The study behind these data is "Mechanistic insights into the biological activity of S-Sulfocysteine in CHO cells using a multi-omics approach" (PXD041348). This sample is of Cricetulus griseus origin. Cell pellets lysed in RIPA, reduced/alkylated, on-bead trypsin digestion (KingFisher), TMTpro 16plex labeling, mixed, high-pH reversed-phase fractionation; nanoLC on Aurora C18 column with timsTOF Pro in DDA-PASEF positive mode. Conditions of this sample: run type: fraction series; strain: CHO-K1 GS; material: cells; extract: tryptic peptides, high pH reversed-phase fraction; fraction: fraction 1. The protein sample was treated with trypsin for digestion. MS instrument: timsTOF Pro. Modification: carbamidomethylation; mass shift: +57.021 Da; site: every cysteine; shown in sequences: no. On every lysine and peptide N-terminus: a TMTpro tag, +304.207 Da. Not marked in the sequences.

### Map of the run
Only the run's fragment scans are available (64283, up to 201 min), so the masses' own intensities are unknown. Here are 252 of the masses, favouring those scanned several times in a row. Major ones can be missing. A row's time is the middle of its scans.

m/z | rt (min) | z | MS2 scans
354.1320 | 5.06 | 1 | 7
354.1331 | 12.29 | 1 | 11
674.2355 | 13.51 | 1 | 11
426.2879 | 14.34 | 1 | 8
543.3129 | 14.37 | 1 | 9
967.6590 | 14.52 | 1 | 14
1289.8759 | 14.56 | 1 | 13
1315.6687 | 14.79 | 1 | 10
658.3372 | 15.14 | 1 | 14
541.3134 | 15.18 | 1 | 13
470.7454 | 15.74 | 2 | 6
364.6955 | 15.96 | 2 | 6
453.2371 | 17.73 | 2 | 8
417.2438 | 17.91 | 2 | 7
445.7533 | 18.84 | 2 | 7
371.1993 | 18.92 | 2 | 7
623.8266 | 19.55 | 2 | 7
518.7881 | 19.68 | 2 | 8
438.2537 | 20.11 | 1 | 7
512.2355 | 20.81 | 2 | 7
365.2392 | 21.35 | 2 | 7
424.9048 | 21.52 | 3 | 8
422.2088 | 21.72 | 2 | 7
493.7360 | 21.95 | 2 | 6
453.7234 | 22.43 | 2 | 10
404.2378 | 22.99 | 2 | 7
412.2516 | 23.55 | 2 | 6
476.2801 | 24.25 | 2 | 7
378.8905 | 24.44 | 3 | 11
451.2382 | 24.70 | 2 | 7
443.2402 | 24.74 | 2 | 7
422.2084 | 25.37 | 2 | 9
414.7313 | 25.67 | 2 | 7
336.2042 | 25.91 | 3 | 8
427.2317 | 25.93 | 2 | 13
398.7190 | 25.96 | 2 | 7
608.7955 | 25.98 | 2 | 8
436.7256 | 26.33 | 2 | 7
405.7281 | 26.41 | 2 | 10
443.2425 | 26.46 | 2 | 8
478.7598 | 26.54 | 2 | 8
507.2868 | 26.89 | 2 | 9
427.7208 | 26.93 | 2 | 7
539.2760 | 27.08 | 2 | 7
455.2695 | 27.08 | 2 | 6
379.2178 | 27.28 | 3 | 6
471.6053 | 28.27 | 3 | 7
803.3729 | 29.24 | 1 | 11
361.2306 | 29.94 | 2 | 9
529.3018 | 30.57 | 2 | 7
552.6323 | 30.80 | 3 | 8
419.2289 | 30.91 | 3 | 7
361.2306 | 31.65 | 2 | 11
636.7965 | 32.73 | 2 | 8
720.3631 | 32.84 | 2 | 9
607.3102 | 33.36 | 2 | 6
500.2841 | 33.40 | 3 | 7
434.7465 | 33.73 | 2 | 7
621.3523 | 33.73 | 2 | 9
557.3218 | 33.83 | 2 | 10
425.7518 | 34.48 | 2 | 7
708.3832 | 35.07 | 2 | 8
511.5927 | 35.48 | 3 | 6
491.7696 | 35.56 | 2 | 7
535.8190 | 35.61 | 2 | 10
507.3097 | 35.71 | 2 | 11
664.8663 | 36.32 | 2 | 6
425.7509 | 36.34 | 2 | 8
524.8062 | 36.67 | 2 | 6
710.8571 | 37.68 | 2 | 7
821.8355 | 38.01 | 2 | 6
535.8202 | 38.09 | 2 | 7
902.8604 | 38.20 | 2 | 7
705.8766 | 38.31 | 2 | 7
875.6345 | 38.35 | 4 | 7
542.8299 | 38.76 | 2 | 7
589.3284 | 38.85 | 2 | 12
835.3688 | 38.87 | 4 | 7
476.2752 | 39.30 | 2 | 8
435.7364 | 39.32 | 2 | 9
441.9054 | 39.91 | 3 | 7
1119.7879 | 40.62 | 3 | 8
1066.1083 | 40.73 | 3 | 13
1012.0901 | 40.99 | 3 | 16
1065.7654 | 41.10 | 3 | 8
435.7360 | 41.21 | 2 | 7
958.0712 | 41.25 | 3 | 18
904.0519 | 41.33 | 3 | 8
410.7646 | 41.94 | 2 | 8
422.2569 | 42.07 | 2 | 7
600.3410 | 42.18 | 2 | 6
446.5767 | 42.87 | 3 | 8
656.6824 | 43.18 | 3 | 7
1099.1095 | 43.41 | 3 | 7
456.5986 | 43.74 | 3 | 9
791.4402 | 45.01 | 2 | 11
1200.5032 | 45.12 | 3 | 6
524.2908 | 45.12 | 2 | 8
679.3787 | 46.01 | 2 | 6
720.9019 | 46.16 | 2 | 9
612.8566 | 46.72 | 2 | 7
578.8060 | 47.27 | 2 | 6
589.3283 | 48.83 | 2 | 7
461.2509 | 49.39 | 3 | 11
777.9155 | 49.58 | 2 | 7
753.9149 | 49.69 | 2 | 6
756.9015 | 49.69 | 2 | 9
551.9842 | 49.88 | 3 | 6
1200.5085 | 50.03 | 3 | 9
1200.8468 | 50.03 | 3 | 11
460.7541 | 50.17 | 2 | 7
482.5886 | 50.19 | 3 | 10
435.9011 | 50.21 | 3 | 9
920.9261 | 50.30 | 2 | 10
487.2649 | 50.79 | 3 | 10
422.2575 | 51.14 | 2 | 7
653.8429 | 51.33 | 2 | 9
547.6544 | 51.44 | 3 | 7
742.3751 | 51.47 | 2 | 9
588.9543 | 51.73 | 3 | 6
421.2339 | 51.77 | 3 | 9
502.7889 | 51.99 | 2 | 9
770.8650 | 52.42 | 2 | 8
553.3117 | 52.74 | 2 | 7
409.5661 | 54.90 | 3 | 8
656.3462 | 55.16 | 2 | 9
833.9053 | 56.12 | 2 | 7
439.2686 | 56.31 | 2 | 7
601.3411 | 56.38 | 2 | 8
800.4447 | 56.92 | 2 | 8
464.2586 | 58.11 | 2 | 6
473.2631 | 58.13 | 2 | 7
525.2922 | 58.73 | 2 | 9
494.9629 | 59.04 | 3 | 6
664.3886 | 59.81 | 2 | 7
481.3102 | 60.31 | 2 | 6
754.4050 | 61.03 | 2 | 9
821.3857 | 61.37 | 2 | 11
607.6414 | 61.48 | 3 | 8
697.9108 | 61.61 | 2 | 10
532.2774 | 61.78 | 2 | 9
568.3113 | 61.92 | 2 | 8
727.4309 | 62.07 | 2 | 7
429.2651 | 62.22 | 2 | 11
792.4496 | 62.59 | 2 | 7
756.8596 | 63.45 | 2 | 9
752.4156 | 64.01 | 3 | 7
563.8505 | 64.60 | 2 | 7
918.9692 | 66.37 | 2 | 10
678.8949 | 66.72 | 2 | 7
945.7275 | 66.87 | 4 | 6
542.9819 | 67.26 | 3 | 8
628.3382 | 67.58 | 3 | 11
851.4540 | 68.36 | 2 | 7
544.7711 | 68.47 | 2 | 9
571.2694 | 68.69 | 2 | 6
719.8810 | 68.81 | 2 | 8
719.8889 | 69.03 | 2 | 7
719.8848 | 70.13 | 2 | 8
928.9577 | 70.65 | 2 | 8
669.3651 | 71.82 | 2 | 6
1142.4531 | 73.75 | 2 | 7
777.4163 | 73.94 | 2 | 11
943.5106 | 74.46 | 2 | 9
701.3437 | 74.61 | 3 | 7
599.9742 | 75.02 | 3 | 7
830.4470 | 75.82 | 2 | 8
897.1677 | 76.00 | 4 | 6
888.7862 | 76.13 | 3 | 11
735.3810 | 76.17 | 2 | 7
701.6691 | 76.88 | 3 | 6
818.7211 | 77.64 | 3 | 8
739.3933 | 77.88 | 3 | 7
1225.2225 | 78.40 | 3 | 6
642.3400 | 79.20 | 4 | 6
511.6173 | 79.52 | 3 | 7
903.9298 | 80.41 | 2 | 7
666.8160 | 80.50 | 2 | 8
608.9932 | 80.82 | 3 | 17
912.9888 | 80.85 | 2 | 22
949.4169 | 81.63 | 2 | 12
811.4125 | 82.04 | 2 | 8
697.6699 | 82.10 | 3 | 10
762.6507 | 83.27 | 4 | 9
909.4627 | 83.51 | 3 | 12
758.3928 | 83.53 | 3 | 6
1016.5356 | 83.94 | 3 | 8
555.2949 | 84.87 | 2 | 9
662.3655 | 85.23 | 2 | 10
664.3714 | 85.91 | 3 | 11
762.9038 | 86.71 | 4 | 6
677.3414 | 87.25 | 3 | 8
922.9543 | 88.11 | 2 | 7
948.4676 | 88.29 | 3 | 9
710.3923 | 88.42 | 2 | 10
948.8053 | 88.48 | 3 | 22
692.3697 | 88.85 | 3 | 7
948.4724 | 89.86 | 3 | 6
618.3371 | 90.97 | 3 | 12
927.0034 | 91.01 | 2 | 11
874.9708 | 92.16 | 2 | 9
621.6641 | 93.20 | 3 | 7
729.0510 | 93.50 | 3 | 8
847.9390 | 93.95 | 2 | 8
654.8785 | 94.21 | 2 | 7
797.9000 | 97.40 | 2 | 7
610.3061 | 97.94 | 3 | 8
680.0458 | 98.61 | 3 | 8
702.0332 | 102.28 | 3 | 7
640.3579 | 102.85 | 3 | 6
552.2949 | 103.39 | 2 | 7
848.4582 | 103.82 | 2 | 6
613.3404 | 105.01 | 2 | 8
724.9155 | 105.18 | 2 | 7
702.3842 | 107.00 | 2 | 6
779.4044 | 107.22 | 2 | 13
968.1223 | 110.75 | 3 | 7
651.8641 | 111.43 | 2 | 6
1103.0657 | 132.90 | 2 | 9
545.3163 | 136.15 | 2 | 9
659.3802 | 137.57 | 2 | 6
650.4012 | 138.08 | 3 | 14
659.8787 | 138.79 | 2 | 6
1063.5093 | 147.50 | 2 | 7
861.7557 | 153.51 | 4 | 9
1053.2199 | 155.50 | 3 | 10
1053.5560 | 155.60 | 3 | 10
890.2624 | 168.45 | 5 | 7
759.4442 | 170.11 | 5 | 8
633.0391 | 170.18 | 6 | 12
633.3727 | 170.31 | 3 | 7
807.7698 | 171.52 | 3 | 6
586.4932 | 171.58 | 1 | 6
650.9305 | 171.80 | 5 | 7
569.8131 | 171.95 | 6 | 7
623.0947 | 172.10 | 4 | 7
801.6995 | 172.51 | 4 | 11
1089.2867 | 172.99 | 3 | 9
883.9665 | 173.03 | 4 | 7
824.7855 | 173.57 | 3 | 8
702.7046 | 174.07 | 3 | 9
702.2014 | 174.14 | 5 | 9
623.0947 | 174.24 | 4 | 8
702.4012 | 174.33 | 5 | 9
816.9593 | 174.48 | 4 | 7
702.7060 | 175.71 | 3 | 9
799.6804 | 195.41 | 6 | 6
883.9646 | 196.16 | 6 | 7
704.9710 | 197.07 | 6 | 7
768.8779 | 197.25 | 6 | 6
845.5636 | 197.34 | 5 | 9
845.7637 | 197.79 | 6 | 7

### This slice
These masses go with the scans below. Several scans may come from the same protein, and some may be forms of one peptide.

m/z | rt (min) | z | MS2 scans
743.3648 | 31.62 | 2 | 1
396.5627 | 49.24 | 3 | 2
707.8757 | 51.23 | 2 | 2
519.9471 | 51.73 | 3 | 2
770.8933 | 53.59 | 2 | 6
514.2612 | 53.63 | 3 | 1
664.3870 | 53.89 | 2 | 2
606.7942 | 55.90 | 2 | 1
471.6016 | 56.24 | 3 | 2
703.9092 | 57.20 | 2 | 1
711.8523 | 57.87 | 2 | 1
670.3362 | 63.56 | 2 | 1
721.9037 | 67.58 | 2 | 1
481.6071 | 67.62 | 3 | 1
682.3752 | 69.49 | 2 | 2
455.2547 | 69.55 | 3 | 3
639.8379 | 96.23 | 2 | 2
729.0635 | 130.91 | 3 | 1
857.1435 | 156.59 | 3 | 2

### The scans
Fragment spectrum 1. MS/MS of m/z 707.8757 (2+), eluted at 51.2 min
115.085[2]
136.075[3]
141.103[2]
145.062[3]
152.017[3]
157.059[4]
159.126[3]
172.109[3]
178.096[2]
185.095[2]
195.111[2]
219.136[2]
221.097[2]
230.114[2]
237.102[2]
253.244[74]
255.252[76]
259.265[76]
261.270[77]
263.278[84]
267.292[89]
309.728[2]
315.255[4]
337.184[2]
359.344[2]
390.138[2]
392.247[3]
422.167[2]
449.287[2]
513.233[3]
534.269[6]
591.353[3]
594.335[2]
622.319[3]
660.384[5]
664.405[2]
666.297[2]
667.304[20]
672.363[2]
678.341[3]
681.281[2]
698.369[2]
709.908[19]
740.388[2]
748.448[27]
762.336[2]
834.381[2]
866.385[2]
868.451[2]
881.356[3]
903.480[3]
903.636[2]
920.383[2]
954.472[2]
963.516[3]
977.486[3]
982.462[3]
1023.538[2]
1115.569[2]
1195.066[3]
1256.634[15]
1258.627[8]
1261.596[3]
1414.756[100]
Fragment ions:
748.448: y4
392.247: b1
667.304: b3
534.269: b2-H2O
1414.756: precursor
Matches: {"SCDPAEK": "moderate"}
Protein: Phosphatidylinositol 4,5-bisphosphate 3-kinase catalytic subunit beta isoform (H671_4g12029, A0A061I7L5), if the peptide is right

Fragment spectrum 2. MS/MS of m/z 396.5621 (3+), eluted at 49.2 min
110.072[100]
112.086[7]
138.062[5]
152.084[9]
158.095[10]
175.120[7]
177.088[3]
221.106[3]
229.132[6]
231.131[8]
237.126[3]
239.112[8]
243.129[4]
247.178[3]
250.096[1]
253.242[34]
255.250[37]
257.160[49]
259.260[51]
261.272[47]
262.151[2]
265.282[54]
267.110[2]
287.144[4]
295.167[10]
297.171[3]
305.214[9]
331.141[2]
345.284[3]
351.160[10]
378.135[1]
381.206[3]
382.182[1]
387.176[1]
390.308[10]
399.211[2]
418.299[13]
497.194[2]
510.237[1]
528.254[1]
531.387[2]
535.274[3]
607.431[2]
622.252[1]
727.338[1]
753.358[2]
Fragment ions:
175.120: y1
262.151: y2
399.211: y3
528.254: y4
418.299: b1
531.387: b2
158.095: y1-NH3
381.206: y3-H2O
382.182: y3-NH3
510.237: y4-H2O
753.358: y6-NH3
390.308: a1
110.072: imm(H)
112.086: imm(R-NH3)
305.214: cleaved tag
Matches: {"LLEEHSR": "high"}
Protein: Multifunctional fusion protein (A0A8C2MZM0)

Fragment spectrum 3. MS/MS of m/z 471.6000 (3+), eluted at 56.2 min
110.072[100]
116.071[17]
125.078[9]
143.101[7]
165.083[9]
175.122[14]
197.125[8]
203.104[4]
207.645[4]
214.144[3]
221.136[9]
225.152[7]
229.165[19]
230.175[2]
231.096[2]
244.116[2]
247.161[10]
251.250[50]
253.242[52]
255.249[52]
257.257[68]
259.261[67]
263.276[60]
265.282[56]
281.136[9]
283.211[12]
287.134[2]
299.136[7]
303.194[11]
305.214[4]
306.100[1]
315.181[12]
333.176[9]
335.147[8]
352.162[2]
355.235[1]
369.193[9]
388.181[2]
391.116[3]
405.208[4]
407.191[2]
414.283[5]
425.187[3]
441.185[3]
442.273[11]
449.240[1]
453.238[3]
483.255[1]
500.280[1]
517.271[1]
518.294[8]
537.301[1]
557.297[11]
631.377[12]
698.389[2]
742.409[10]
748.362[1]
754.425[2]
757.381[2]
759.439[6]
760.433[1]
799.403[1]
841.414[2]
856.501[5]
Fragment ions:
175.122: y1
405.208: y3
518.294: y4
631.377: y5
759.439: y6
856.501: y7
442.273: b1
557.297: b2
287.134: y2-NH3
388.181: y3-NH3
500.280: y4-H2O
742.409: y6-NH3
414.283: a1
355.235: int. QLL
110.072: imm(H)
305.214: cleaved tag
Matches: {"HDPQLLTER": "high"}
Protein: Aspartate--tRNA ligase, cytoplasmic (Dars1, A0A8C2N5R4)

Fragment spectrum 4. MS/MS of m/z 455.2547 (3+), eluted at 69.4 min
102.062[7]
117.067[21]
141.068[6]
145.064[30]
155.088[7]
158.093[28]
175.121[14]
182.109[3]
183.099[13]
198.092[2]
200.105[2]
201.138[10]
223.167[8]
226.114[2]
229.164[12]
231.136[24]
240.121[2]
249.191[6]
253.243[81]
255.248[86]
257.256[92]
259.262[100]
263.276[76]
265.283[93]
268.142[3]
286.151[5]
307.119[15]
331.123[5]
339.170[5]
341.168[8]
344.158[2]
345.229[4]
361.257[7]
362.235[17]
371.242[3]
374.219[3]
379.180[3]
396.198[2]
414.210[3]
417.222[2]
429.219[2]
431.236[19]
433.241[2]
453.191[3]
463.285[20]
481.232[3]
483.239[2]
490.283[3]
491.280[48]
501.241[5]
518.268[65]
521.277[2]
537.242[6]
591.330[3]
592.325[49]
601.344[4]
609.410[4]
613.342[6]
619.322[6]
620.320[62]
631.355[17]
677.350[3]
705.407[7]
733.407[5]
Fragment ions:
175.121: y1
374.219: y3
431.236: y4
518.268: y5
631.355: y6
362.235: b1
491.280: b2
620.320: b3
733.407: b4
158.093: y1-NH3
286.151: y2-NH3
414.210: y4-NH3
501.241: y5-NH3
613.342: y6-H2O
463.285: a2
592.325: a3
705.407: a4
344.158: int. SGAQ
Matches: {"GEEILSGAQR": "very high"}
Protein: Aspartate--tRNA ligase, cytoplasmic (Dars1, A0A8C2N5R4)

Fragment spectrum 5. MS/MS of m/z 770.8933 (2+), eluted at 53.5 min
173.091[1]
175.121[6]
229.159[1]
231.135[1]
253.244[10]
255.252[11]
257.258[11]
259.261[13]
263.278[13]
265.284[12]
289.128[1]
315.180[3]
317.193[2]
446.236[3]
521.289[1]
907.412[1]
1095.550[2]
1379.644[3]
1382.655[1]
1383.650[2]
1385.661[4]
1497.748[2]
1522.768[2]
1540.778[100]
Fragment ions:
175.121: y1
317.193: y3
446.236: y4
907.412: y9
521.289: b2
1095.550: b8
1540.778: precursor
Matches: {"SELSGTTDEAAR": "high"}
Protein: ATP synthase F(1) complex subunit delta, mitochondrial (H671_5g15054, A0A061I2Y3)

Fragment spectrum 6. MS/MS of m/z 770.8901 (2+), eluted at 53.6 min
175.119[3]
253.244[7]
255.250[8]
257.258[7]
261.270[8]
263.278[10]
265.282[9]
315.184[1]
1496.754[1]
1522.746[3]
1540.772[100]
Fragment ions:
175.119: y1
1540.772: precursor
Matches: {"SELSGTTDEAAR": "low"}
Protein: ATP synthase F(1) complex subunit delta, mitochondrial (H671_5g15054, A0A061I2Y3), if the peptide is right

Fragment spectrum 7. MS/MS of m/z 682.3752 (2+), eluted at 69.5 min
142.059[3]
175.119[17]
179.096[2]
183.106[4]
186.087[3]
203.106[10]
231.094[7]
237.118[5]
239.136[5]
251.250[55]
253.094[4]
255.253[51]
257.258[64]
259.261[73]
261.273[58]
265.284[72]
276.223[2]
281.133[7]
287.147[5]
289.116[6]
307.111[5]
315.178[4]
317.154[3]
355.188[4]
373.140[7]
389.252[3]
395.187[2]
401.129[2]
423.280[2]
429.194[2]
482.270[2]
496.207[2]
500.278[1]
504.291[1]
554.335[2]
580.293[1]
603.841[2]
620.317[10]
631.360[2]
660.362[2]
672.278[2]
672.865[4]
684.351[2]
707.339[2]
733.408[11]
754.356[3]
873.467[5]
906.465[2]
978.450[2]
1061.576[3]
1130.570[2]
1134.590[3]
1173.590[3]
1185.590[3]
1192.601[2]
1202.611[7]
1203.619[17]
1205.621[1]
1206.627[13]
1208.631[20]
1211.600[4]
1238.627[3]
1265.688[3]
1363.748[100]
The same neutral mass as scan 4, in a different charge state and at about the same time. Shared peaks include scan 4's b3, b4, y1 and y6.
Fragment ions:
175.119: y1
631.360: y6
873.467: y8
620.317: b3
733.408: b4
1061.576: b8
1363.748: precursor
Matches: {"GEEILSGAQR": "high"}
Protein: Aspartate--tRNA ligase, cytoplasmic (Dars1, A0A8C2N5R4)

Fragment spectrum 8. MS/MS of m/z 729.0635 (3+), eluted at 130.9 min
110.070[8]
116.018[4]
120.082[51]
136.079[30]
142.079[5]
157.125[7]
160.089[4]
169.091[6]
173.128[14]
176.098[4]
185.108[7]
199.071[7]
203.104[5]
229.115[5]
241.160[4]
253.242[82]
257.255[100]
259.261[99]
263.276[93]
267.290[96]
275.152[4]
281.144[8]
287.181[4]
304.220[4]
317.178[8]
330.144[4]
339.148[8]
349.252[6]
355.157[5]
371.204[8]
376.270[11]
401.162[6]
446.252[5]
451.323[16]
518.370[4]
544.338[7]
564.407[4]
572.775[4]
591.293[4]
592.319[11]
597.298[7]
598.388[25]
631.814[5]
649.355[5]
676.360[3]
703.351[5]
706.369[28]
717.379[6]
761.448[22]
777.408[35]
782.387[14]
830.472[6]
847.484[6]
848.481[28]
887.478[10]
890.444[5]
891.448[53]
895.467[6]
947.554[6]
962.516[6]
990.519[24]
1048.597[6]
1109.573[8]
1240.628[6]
Fragment ions:
451.323: y1
598.388: y2
761.448: y3
848.481: y4
947.554: y5
1048.597: y6
592.319: b3
649.355: b4
706.369: b5
777.408: b6
891.448: b7
990.519: b8
830.472: y4-H2O
962.516: a8
120.082: imm(F)
Matches: {"ASEGGANVFTVSYFK": "very high"}
Protein: Aspartate--tRNA ligase, cytoplasmic (Dars1, A0A8C2N5R4)

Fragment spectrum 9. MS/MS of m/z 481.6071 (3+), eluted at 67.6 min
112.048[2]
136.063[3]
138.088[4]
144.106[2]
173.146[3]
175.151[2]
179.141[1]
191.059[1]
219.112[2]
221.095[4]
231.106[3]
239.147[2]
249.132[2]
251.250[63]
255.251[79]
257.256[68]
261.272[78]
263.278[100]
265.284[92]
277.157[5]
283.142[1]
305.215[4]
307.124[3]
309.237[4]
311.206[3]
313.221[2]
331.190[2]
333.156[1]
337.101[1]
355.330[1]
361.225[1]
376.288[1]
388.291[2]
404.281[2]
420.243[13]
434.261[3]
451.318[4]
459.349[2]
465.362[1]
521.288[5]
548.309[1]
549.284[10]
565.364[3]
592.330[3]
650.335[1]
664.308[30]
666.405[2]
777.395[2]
Fragment ions:
451.318: y1
565.364: y2
666.405: y3
420.243: b1
549.284: b2
664.308: b3
777.395: b4
521.288: a2
305.215: cleaved tag
Matches: {"DEDLTNK": "high"}
Protein: IKBKB interacting protein (Ikbip, G3I2N0)

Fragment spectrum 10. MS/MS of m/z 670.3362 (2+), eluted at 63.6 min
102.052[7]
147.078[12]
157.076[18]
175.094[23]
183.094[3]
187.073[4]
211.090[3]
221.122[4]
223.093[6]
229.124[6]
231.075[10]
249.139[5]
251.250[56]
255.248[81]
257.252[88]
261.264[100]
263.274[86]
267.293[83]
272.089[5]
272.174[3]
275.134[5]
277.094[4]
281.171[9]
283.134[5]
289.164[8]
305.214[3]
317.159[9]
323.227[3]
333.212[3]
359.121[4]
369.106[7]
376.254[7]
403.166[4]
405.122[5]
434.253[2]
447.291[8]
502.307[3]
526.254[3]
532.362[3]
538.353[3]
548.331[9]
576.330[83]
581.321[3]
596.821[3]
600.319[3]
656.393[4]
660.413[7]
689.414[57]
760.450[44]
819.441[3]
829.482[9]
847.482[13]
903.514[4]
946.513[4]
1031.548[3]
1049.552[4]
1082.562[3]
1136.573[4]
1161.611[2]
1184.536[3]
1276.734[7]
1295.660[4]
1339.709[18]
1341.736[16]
Fragment ions:
376.254: b1
447.291: b2
576.330: b3
689.414: b4
760.450: b5
847.482: b6
1136.573: b9
187.073: y2-NH3
548.331: a3
305.214: cleaved tag
Matches: {"AAEIASSDSAN": "very high"}
Protein: Phosphatidylinositol 4,5-bisphosphate 3-kinase catalytic subunit beta isoform (H671_4g12029, A0A061I7L5)

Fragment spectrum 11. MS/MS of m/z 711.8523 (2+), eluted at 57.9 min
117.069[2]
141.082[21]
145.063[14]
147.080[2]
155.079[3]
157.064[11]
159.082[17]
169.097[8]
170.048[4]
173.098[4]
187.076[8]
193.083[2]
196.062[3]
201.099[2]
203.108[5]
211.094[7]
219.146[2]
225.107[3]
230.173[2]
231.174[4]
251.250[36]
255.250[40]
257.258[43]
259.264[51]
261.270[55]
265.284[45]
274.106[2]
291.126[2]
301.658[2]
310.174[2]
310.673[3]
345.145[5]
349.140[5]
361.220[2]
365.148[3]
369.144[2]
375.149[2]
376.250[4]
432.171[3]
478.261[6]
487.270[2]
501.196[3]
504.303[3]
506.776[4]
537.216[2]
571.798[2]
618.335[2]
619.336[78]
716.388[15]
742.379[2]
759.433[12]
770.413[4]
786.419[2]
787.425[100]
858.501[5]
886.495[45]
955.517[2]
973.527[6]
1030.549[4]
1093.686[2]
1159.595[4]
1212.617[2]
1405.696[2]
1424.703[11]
Fragment ions:
193.083: y2
537.216: y6
376.250: b1
504.303: b2
619.336: b3
716.388: b4
787.425: b5
886.495: b6
973.527: b7
1030.549: b8
1159.595: b9
375.149: y4-H2O
432.171: y5-H2O
955.517: b7-H2O
1212.617: b10-H2O
759.433: a5
858.501: a6
Matches: {"AQDPAVSGEASS": "very high"}
Protein: Large ribosomal subunit protein mL64 (Gadd45gip1, G3HCY3)

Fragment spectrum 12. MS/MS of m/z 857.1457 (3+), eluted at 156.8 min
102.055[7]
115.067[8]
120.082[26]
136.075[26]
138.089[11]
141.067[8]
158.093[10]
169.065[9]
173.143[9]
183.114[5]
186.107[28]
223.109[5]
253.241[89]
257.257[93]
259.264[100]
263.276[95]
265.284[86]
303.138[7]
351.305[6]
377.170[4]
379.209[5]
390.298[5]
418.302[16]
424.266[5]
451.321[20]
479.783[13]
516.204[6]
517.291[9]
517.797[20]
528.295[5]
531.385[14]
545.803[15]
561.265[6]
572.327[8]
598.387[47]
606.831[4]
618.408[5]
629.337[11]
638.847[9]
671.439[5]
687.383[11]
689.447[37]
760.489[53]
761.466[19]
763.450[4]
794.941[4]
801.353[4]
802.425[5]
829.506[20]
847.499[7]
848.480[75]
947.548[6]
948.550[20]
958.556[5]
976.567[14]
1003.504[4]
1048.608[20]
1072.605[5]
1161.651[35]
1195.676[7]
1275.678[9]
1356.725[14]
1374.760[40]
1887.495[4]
Against scan 8, the neutral mass is about 384.25 Da heavier. Shared peaks include scan 8's y1, y2, y3, y4, y5 and y6. Shifted by that mass: scan 8's b3 to 976.567 (b7 here), b6 to 1161.651 (b10 here), b7 to 1275.678 (b11 here), b8 to 1374.760 (b12 here).
Fragment ions:
451.321: y1
598.387: y2
761.466: y3
848.480: y4
947.548: y5
1048.608: y6
1195.676: y7
418.302: b1
531.385: b2
618.408: b3
689.447: b4
760.489: b5
976.567: b7
1161.651: b10
1275.678: b11
1374.760: b12
671.439: b4-H2O
829.506: b6-H2O
958.556: b7-H2O
1072.605: b9-H2O
1356.725: b12-H2O
390.298: a1
102.055: imm(E)
120.082: imm(F)
136.075: imm(Y)
Matches: {"IISAASEGGANVFTVSYFK": "very high"}
Protein: Aspartate--tRNA ligase, cytoplasmic (Dars1, A0A8C2N5R4)

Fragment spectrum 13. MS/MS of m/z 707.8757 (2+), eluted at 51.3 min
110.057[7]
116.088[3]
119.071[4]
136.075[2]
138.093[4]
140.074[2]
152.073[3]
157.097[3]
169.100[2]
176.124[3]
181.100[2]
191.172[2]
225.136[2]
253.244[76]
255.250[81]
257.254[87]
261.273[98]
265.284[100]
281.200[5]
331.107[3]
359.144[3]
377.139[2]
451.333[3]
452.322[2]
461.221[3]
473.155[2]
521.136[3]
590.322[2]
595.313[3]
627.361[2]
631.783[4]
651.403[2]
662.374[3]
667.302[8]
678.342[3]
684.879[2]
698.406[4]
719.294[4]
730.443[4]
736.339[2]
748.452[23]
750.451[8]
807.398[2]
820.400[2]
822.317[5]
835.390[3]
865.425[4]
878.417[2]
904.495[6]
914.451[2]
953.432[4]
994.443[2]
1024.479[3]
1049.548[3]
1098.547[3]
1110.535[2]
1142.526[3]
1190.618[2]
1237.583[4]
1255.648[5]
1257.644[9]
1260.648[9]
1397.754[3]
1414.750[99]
Fragment ions:
651.403: y3
748.452: y4
667.302: b3
835.390: b5
730.443: y4-H2O
807.398: a5
1414.750: precursor
Matches: {"SCDPAEK": "high"}
Protein: Phosphatidylinositol 4,5-bisphosphate 3-kinase catalytic subunit beta isoform (H671_4g12029, A0A061I7L5)

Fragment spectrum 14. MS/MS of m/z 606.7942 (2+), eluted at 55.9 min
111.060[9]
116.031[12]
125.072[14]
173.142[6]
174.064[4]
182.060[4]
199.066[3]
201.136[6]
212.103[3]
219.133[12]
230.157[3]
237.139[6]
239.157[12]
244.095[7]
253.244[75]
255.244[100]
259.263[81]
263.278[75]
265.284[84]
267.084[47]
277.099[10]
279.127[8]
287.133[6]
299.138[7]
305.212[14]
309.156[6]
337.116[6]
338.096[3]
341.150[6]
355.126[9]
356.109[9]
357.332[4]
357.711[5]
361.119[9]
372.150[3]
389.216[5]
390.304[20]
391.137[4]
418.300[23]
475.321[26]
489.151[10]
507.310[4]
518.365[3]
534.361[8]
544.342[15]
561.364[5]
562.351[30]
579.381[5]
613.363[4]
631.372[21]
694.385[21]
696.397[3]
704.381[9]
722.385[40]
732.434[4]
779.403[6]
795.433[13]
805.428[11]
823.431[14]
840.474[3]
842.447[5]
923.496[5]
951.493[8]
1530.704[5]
Fragment ions:
418.300: b1
475.321: b2
562.351: b3
722.385: b4
823.431: b5
951.493: b6
244.095: y2-H2O
372.150: y3-H2O
544.342: b3-H2O
704.381: b4-H2O
805.428: b5-H2O
390.304: a1
534.361: a3
694.385: a4
795.433: a5
923.496: a6
Matches: {"IGSCTQQD": "very high"}
Protein: Aspartate--tRNA ligase, cytoplasmic (Dars1, A0A8C2N5R4)

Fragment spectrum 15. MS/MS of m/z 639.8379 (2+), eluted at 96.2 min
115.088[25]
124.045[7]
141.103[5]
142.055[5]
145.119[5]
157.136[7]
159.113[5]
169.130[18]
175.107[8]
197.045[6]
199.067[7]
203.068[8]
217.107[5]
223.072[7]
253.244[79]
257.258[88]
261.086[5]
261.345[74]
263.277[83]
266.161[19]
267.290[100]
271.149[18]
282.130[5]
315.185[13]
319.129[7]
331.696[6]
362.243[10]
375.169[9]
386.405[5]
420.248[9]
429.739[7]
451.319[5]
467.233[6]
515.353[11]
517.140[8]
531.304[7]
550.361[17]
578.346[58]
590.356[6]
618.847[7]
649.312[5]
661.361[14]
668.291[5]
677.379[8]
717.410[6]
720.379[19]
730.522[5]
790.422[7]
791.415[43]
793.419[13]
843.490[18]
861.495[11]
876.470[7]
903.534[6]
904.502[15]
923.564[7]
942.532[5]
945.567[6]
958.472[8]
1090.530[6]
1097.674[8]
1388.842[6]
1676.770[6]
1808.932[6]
Fragment ions:
375.169: y3
362.243: b1
720.379: b4
791.415: b5
904.502: b6
Matches: {"GQTEAIPCV": "low"}
Protein: Multifunctional fusion protein (A0A8C2MZM0), if the peptide is right

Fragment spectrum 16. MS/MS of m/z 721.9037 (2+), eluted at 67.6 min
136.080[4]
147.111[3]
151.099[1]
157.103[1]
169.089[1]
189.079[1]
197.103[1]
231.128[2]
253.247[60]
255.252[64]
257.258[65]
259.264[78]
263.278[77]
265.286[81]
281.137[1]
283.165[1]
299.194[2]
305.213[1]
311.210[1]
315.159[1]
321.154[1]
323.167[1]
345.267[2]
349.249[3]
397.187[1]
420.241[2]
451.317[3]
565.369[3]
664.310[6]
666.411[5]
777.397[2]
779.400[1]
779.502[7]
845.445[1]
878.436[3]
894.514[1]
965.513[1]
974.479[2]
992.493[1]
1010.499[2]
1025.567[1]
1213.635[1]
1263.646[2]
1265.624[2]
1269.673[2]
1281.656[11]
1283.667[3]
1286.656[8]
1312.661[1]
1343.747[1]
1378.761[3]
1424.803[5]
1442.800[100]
The same neutral mass as scan 9, in a different charge state and at about the same time. Recurring here: that scan's b1, b3, b4, y1, y2 and y3.
Fragment ions:
451.317: y1
565.369: y2
666.411: y3
779.502: y4
894.514: y5
420.241: b1
664.310: b3
777.397: b4
878.436: b5
992.493: b6
974.479: b6-H2O
1442.800: precursor
305.213: cleaved tag
Matches: {"DEDLTNK": "high"}
Protein: IKBKB interacting protein (Ikbip, G3I2N0)

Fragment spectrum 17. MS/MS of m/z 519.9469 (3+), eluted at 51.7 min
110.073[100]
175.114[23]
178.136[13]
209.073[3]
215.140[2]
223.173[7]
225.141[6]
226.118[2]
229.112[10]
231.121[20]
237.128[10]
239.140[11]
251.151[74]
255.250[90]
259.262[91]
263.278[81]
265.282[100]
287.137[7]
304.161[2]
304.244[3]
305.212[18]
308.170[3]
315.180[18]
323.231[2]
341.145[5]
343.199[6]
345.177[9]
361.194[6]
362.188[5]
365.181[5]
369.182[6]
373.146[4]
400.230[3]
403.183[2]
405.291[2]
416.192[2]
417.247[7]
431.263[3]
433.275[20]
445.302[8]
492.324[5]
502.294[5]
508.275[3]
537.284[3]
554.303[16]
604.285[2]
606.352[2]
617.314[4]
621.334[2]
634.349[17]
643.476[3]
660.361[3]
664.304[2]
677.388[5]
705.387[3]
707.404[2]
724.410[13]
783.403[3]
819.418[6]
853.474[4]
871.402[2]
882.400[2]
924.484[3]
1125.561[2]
Fragment ions:
304.161: y2
417.247: y3
554.303: y4
724.410: y6
924.484: y8
1125.561: y10
433.275: b1
634.349: b3
705.387: b4
287.137: y2-NH3
537.284: y4-NH3
502.294: b2-H2O
617.314: b3-NH3
606.352: a3
677.388: a4
308.170: int. GIH
110.073: imm(H)
305.212: cleaved tag
Matches: {"QSNAEGIHLER": "very high"}
Protein: Protein furry homolog-like isoform X10 (Fryl, A0A9J7EYM0)

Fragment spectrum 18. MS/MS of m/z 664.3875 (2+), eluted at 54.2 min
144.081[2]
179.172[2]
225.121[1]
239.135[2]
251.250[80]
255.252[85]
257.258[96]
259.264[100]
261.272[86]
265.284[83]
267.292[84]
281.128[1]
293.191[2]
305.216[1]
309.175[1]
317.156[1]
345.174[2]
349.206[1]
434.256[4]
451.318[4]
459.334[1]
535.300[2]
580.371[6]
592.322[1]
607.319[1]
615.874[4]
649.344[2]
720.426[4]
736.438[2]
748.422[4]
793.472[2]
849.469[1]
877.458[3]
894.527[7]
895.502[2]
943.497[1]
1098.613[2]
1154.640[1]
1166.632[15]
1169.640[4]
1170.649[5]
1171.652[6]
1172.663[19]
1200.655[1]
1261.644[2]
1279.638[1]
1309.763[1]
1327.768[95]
Fragment ions:
451.318: y1
580.371: y2
736.438: y4
793.472: y5
894.527: y6
434.256: b1
535.300: b2
592.322: b3
649.344: b4
748.422: b5
877.458: b6
1327.768: precursor
305.216: cleaved tag
Matches: {"ETGGVEK": "high"}
Protein: Double-strand-break repair protein rad21-like (I79_003557, G3H0A3)

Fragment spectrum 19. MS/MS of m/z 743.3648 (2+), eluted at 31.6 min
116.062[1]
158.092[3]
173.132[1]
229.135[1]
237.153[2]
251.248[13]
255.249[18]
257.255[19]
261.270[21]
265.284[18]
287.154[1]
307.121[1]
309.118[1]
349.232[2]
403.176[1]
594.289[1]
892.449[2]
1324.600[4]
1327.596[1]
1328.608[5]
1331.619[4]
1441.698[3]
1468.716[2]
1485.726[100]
Fragment ions:
892.449: y8
594.289: b2
158.092: y1-NH3
287.154: y5-NH3++
1485.726: precursor
Matches: {"CESNTVTQSR": "low"}
Protein: Protein furry homolog-like isoform X10 (Fryl, A0A9J7EYM0), if the peptide is right

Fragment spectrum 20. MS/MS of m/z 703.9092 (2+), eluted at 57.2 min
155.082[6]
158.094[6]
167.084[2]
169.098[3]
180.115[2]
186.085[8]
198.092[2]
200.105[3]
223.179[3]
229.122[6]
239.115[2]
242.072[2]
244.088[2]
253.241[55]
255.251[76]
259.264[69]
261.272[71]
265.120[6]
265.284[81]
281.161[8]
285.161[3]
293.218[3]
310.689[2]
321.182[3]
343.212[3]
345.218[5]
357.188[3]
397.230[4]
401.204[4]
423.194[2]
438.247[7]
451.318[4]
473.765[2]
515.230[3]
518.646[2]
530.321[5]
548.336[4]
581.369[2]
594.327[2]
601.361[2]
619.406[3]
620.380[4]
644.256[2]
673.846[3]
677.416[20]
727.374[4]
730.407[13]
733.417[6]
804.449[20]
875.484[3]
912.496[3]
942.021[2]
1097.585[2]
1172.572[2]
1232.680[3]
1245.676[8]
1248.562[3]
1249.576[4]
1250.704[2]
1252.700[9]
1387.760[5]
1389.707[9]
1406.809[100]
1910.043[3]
Fragment ions:
451.318: y1
677.416: y3
530.321: b3
601.361: b4
730.407: b5
1406.809: precursor
Matches: {"GPAAEPEK": "high"}
Protein: IKBKB interacting protein (Ikbip, G3I2N0)

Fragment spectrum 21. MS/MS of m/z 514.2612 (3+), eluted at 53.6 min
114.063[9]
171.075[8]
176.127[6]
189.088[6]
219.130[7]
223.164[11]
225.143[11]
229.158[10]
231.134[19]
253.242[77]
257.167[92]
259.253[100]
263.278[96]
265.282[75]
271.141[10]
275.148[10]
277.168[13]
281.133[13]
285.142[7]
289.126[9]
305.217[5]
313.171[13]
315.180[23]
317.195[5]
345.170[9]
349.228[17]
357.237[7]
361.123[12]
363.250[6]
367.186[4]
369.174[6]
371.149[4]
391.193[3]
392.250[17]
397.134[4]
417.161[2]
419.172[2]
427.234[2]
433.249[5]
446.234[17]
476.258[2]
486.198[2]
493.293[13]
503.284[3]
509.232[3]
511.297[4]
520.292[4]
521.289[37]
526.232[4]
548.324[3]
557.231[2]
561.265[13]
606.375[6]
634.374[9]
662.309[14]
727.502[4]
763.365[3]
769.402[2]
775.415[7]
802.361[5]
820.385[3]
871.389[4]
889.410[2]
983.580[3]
The same neutral mass as scan 5, in a different charge state and at about the same time. The peaks in common include that scan's b2, y3 and y4.
Fragment ions:
317.195: y3
446.234: y4
561.265: y5
281.133: y5++
662.309: y6
763.365: y7
820.385: y8
392.250: b1
521.289: b2
634.374: b3
802.361: y8-H2O
889.410: y9-H2O
503.284: b2-H2O
493.293: a2
606.375: a3
305.217: cleaved tag
Matches: {"SELSGTTDEAAR": "very high"}
Protein: ATP synthase F(1) complex subunit delta, mitochondrial (H671_5g15054, A0A061I2Y3)

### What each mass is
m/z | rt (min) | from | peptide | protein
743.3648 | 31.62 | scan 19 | CESNTVTQSR (uncertain) | Fryl, if the peptide is right
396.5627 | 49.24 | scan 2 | LLEEHSR | Multifunctional fusion protein (A0A8C2MZM0)
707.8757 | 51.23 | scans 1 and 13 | SCDPAEK | Phosphatidylinositol 4,5-bisphosphate 3-kinase catalytic subunit beta isoform (A0A061I7L5)
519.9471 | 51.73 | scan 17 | QSNAEGIHLER | Fryl
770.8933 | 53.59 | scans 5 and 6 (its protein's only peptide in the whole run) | SELSGTTDEAAR | ATP synthase F(1) complex subunit delta, mitochondrial (A0A061I2Y3) (rests on one peptide)
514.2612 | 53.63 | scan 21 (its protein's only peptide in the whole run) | SELSGTTDEAAR | ATP synthase F(1) complex subunit delta, mitochondrial (A0A061I2Y3) (rests on one peptide)
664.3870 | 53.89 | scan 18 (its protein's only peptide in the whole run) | ETGGVEK | Double-strand-break repair protein rad21-like (G3H0A3) (rests on one peptide)
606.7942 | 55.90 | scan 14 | IGSCTQQD | Dars1
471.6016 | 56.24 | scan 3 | HDPQLLTER | Dars1
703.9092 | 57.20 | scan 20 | GPAAEPEK | Ikbip
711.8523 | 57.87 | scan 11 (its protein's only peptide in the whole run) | AQDPAVSGEASS | Gadd45gip1 (rests on one peptide)
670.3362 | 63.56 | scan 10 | AAEIASSDSAN | Phosphatidylinositol 4,5-bisphosphate 3-kinase catalytic subunit beta isoform (A0A061I7L5)
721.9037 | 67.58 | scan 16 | DEDLTNK | Ikbip
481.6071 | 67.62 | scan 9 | DEDLTNK | Ikbip
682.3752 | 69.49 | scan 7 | GEEILSGAQR | Dars1
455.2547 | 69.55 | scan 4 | GEEILSGAQR | Dars1
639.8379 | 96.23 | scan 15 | GQTEAIPCV (only a guess) | Multifunctional fusion protein (A0A8C2MZM0), if the peptide is right
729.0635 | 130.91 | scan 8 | ASEGGANVFTVSYFK | Dars1
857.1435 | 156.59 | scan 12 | IISAASEGGANVFTVSYFK | Dars1

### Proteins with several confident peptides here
- Scans 3, 4, 7, 8, 12 and 14: 5 peptides of Aspartate--tRNA ligase, cytoplasmic (Dars1, A0A8C2N5R4). These scans cover residues 127-134, 223-241, 422-431 and 433-441 of its 501 residues.
- Scans 9, 16 and 20: 2 peptides of IKBKB interacting protein (Ikbip, G3I2N0). These scans cover residues 14-21 and 249-255 of its 373 residues.
- Scans 10 and 13: 2 peptides of Phosphatidylinositol 4,5-bisphosphate 3-kinase catalytic subunit beta isoform (H671_4g12029, A0A061I7L5). These scans cover residues 115-121 and 515-525 of its 1115 residues. Scan 1 may belong here too.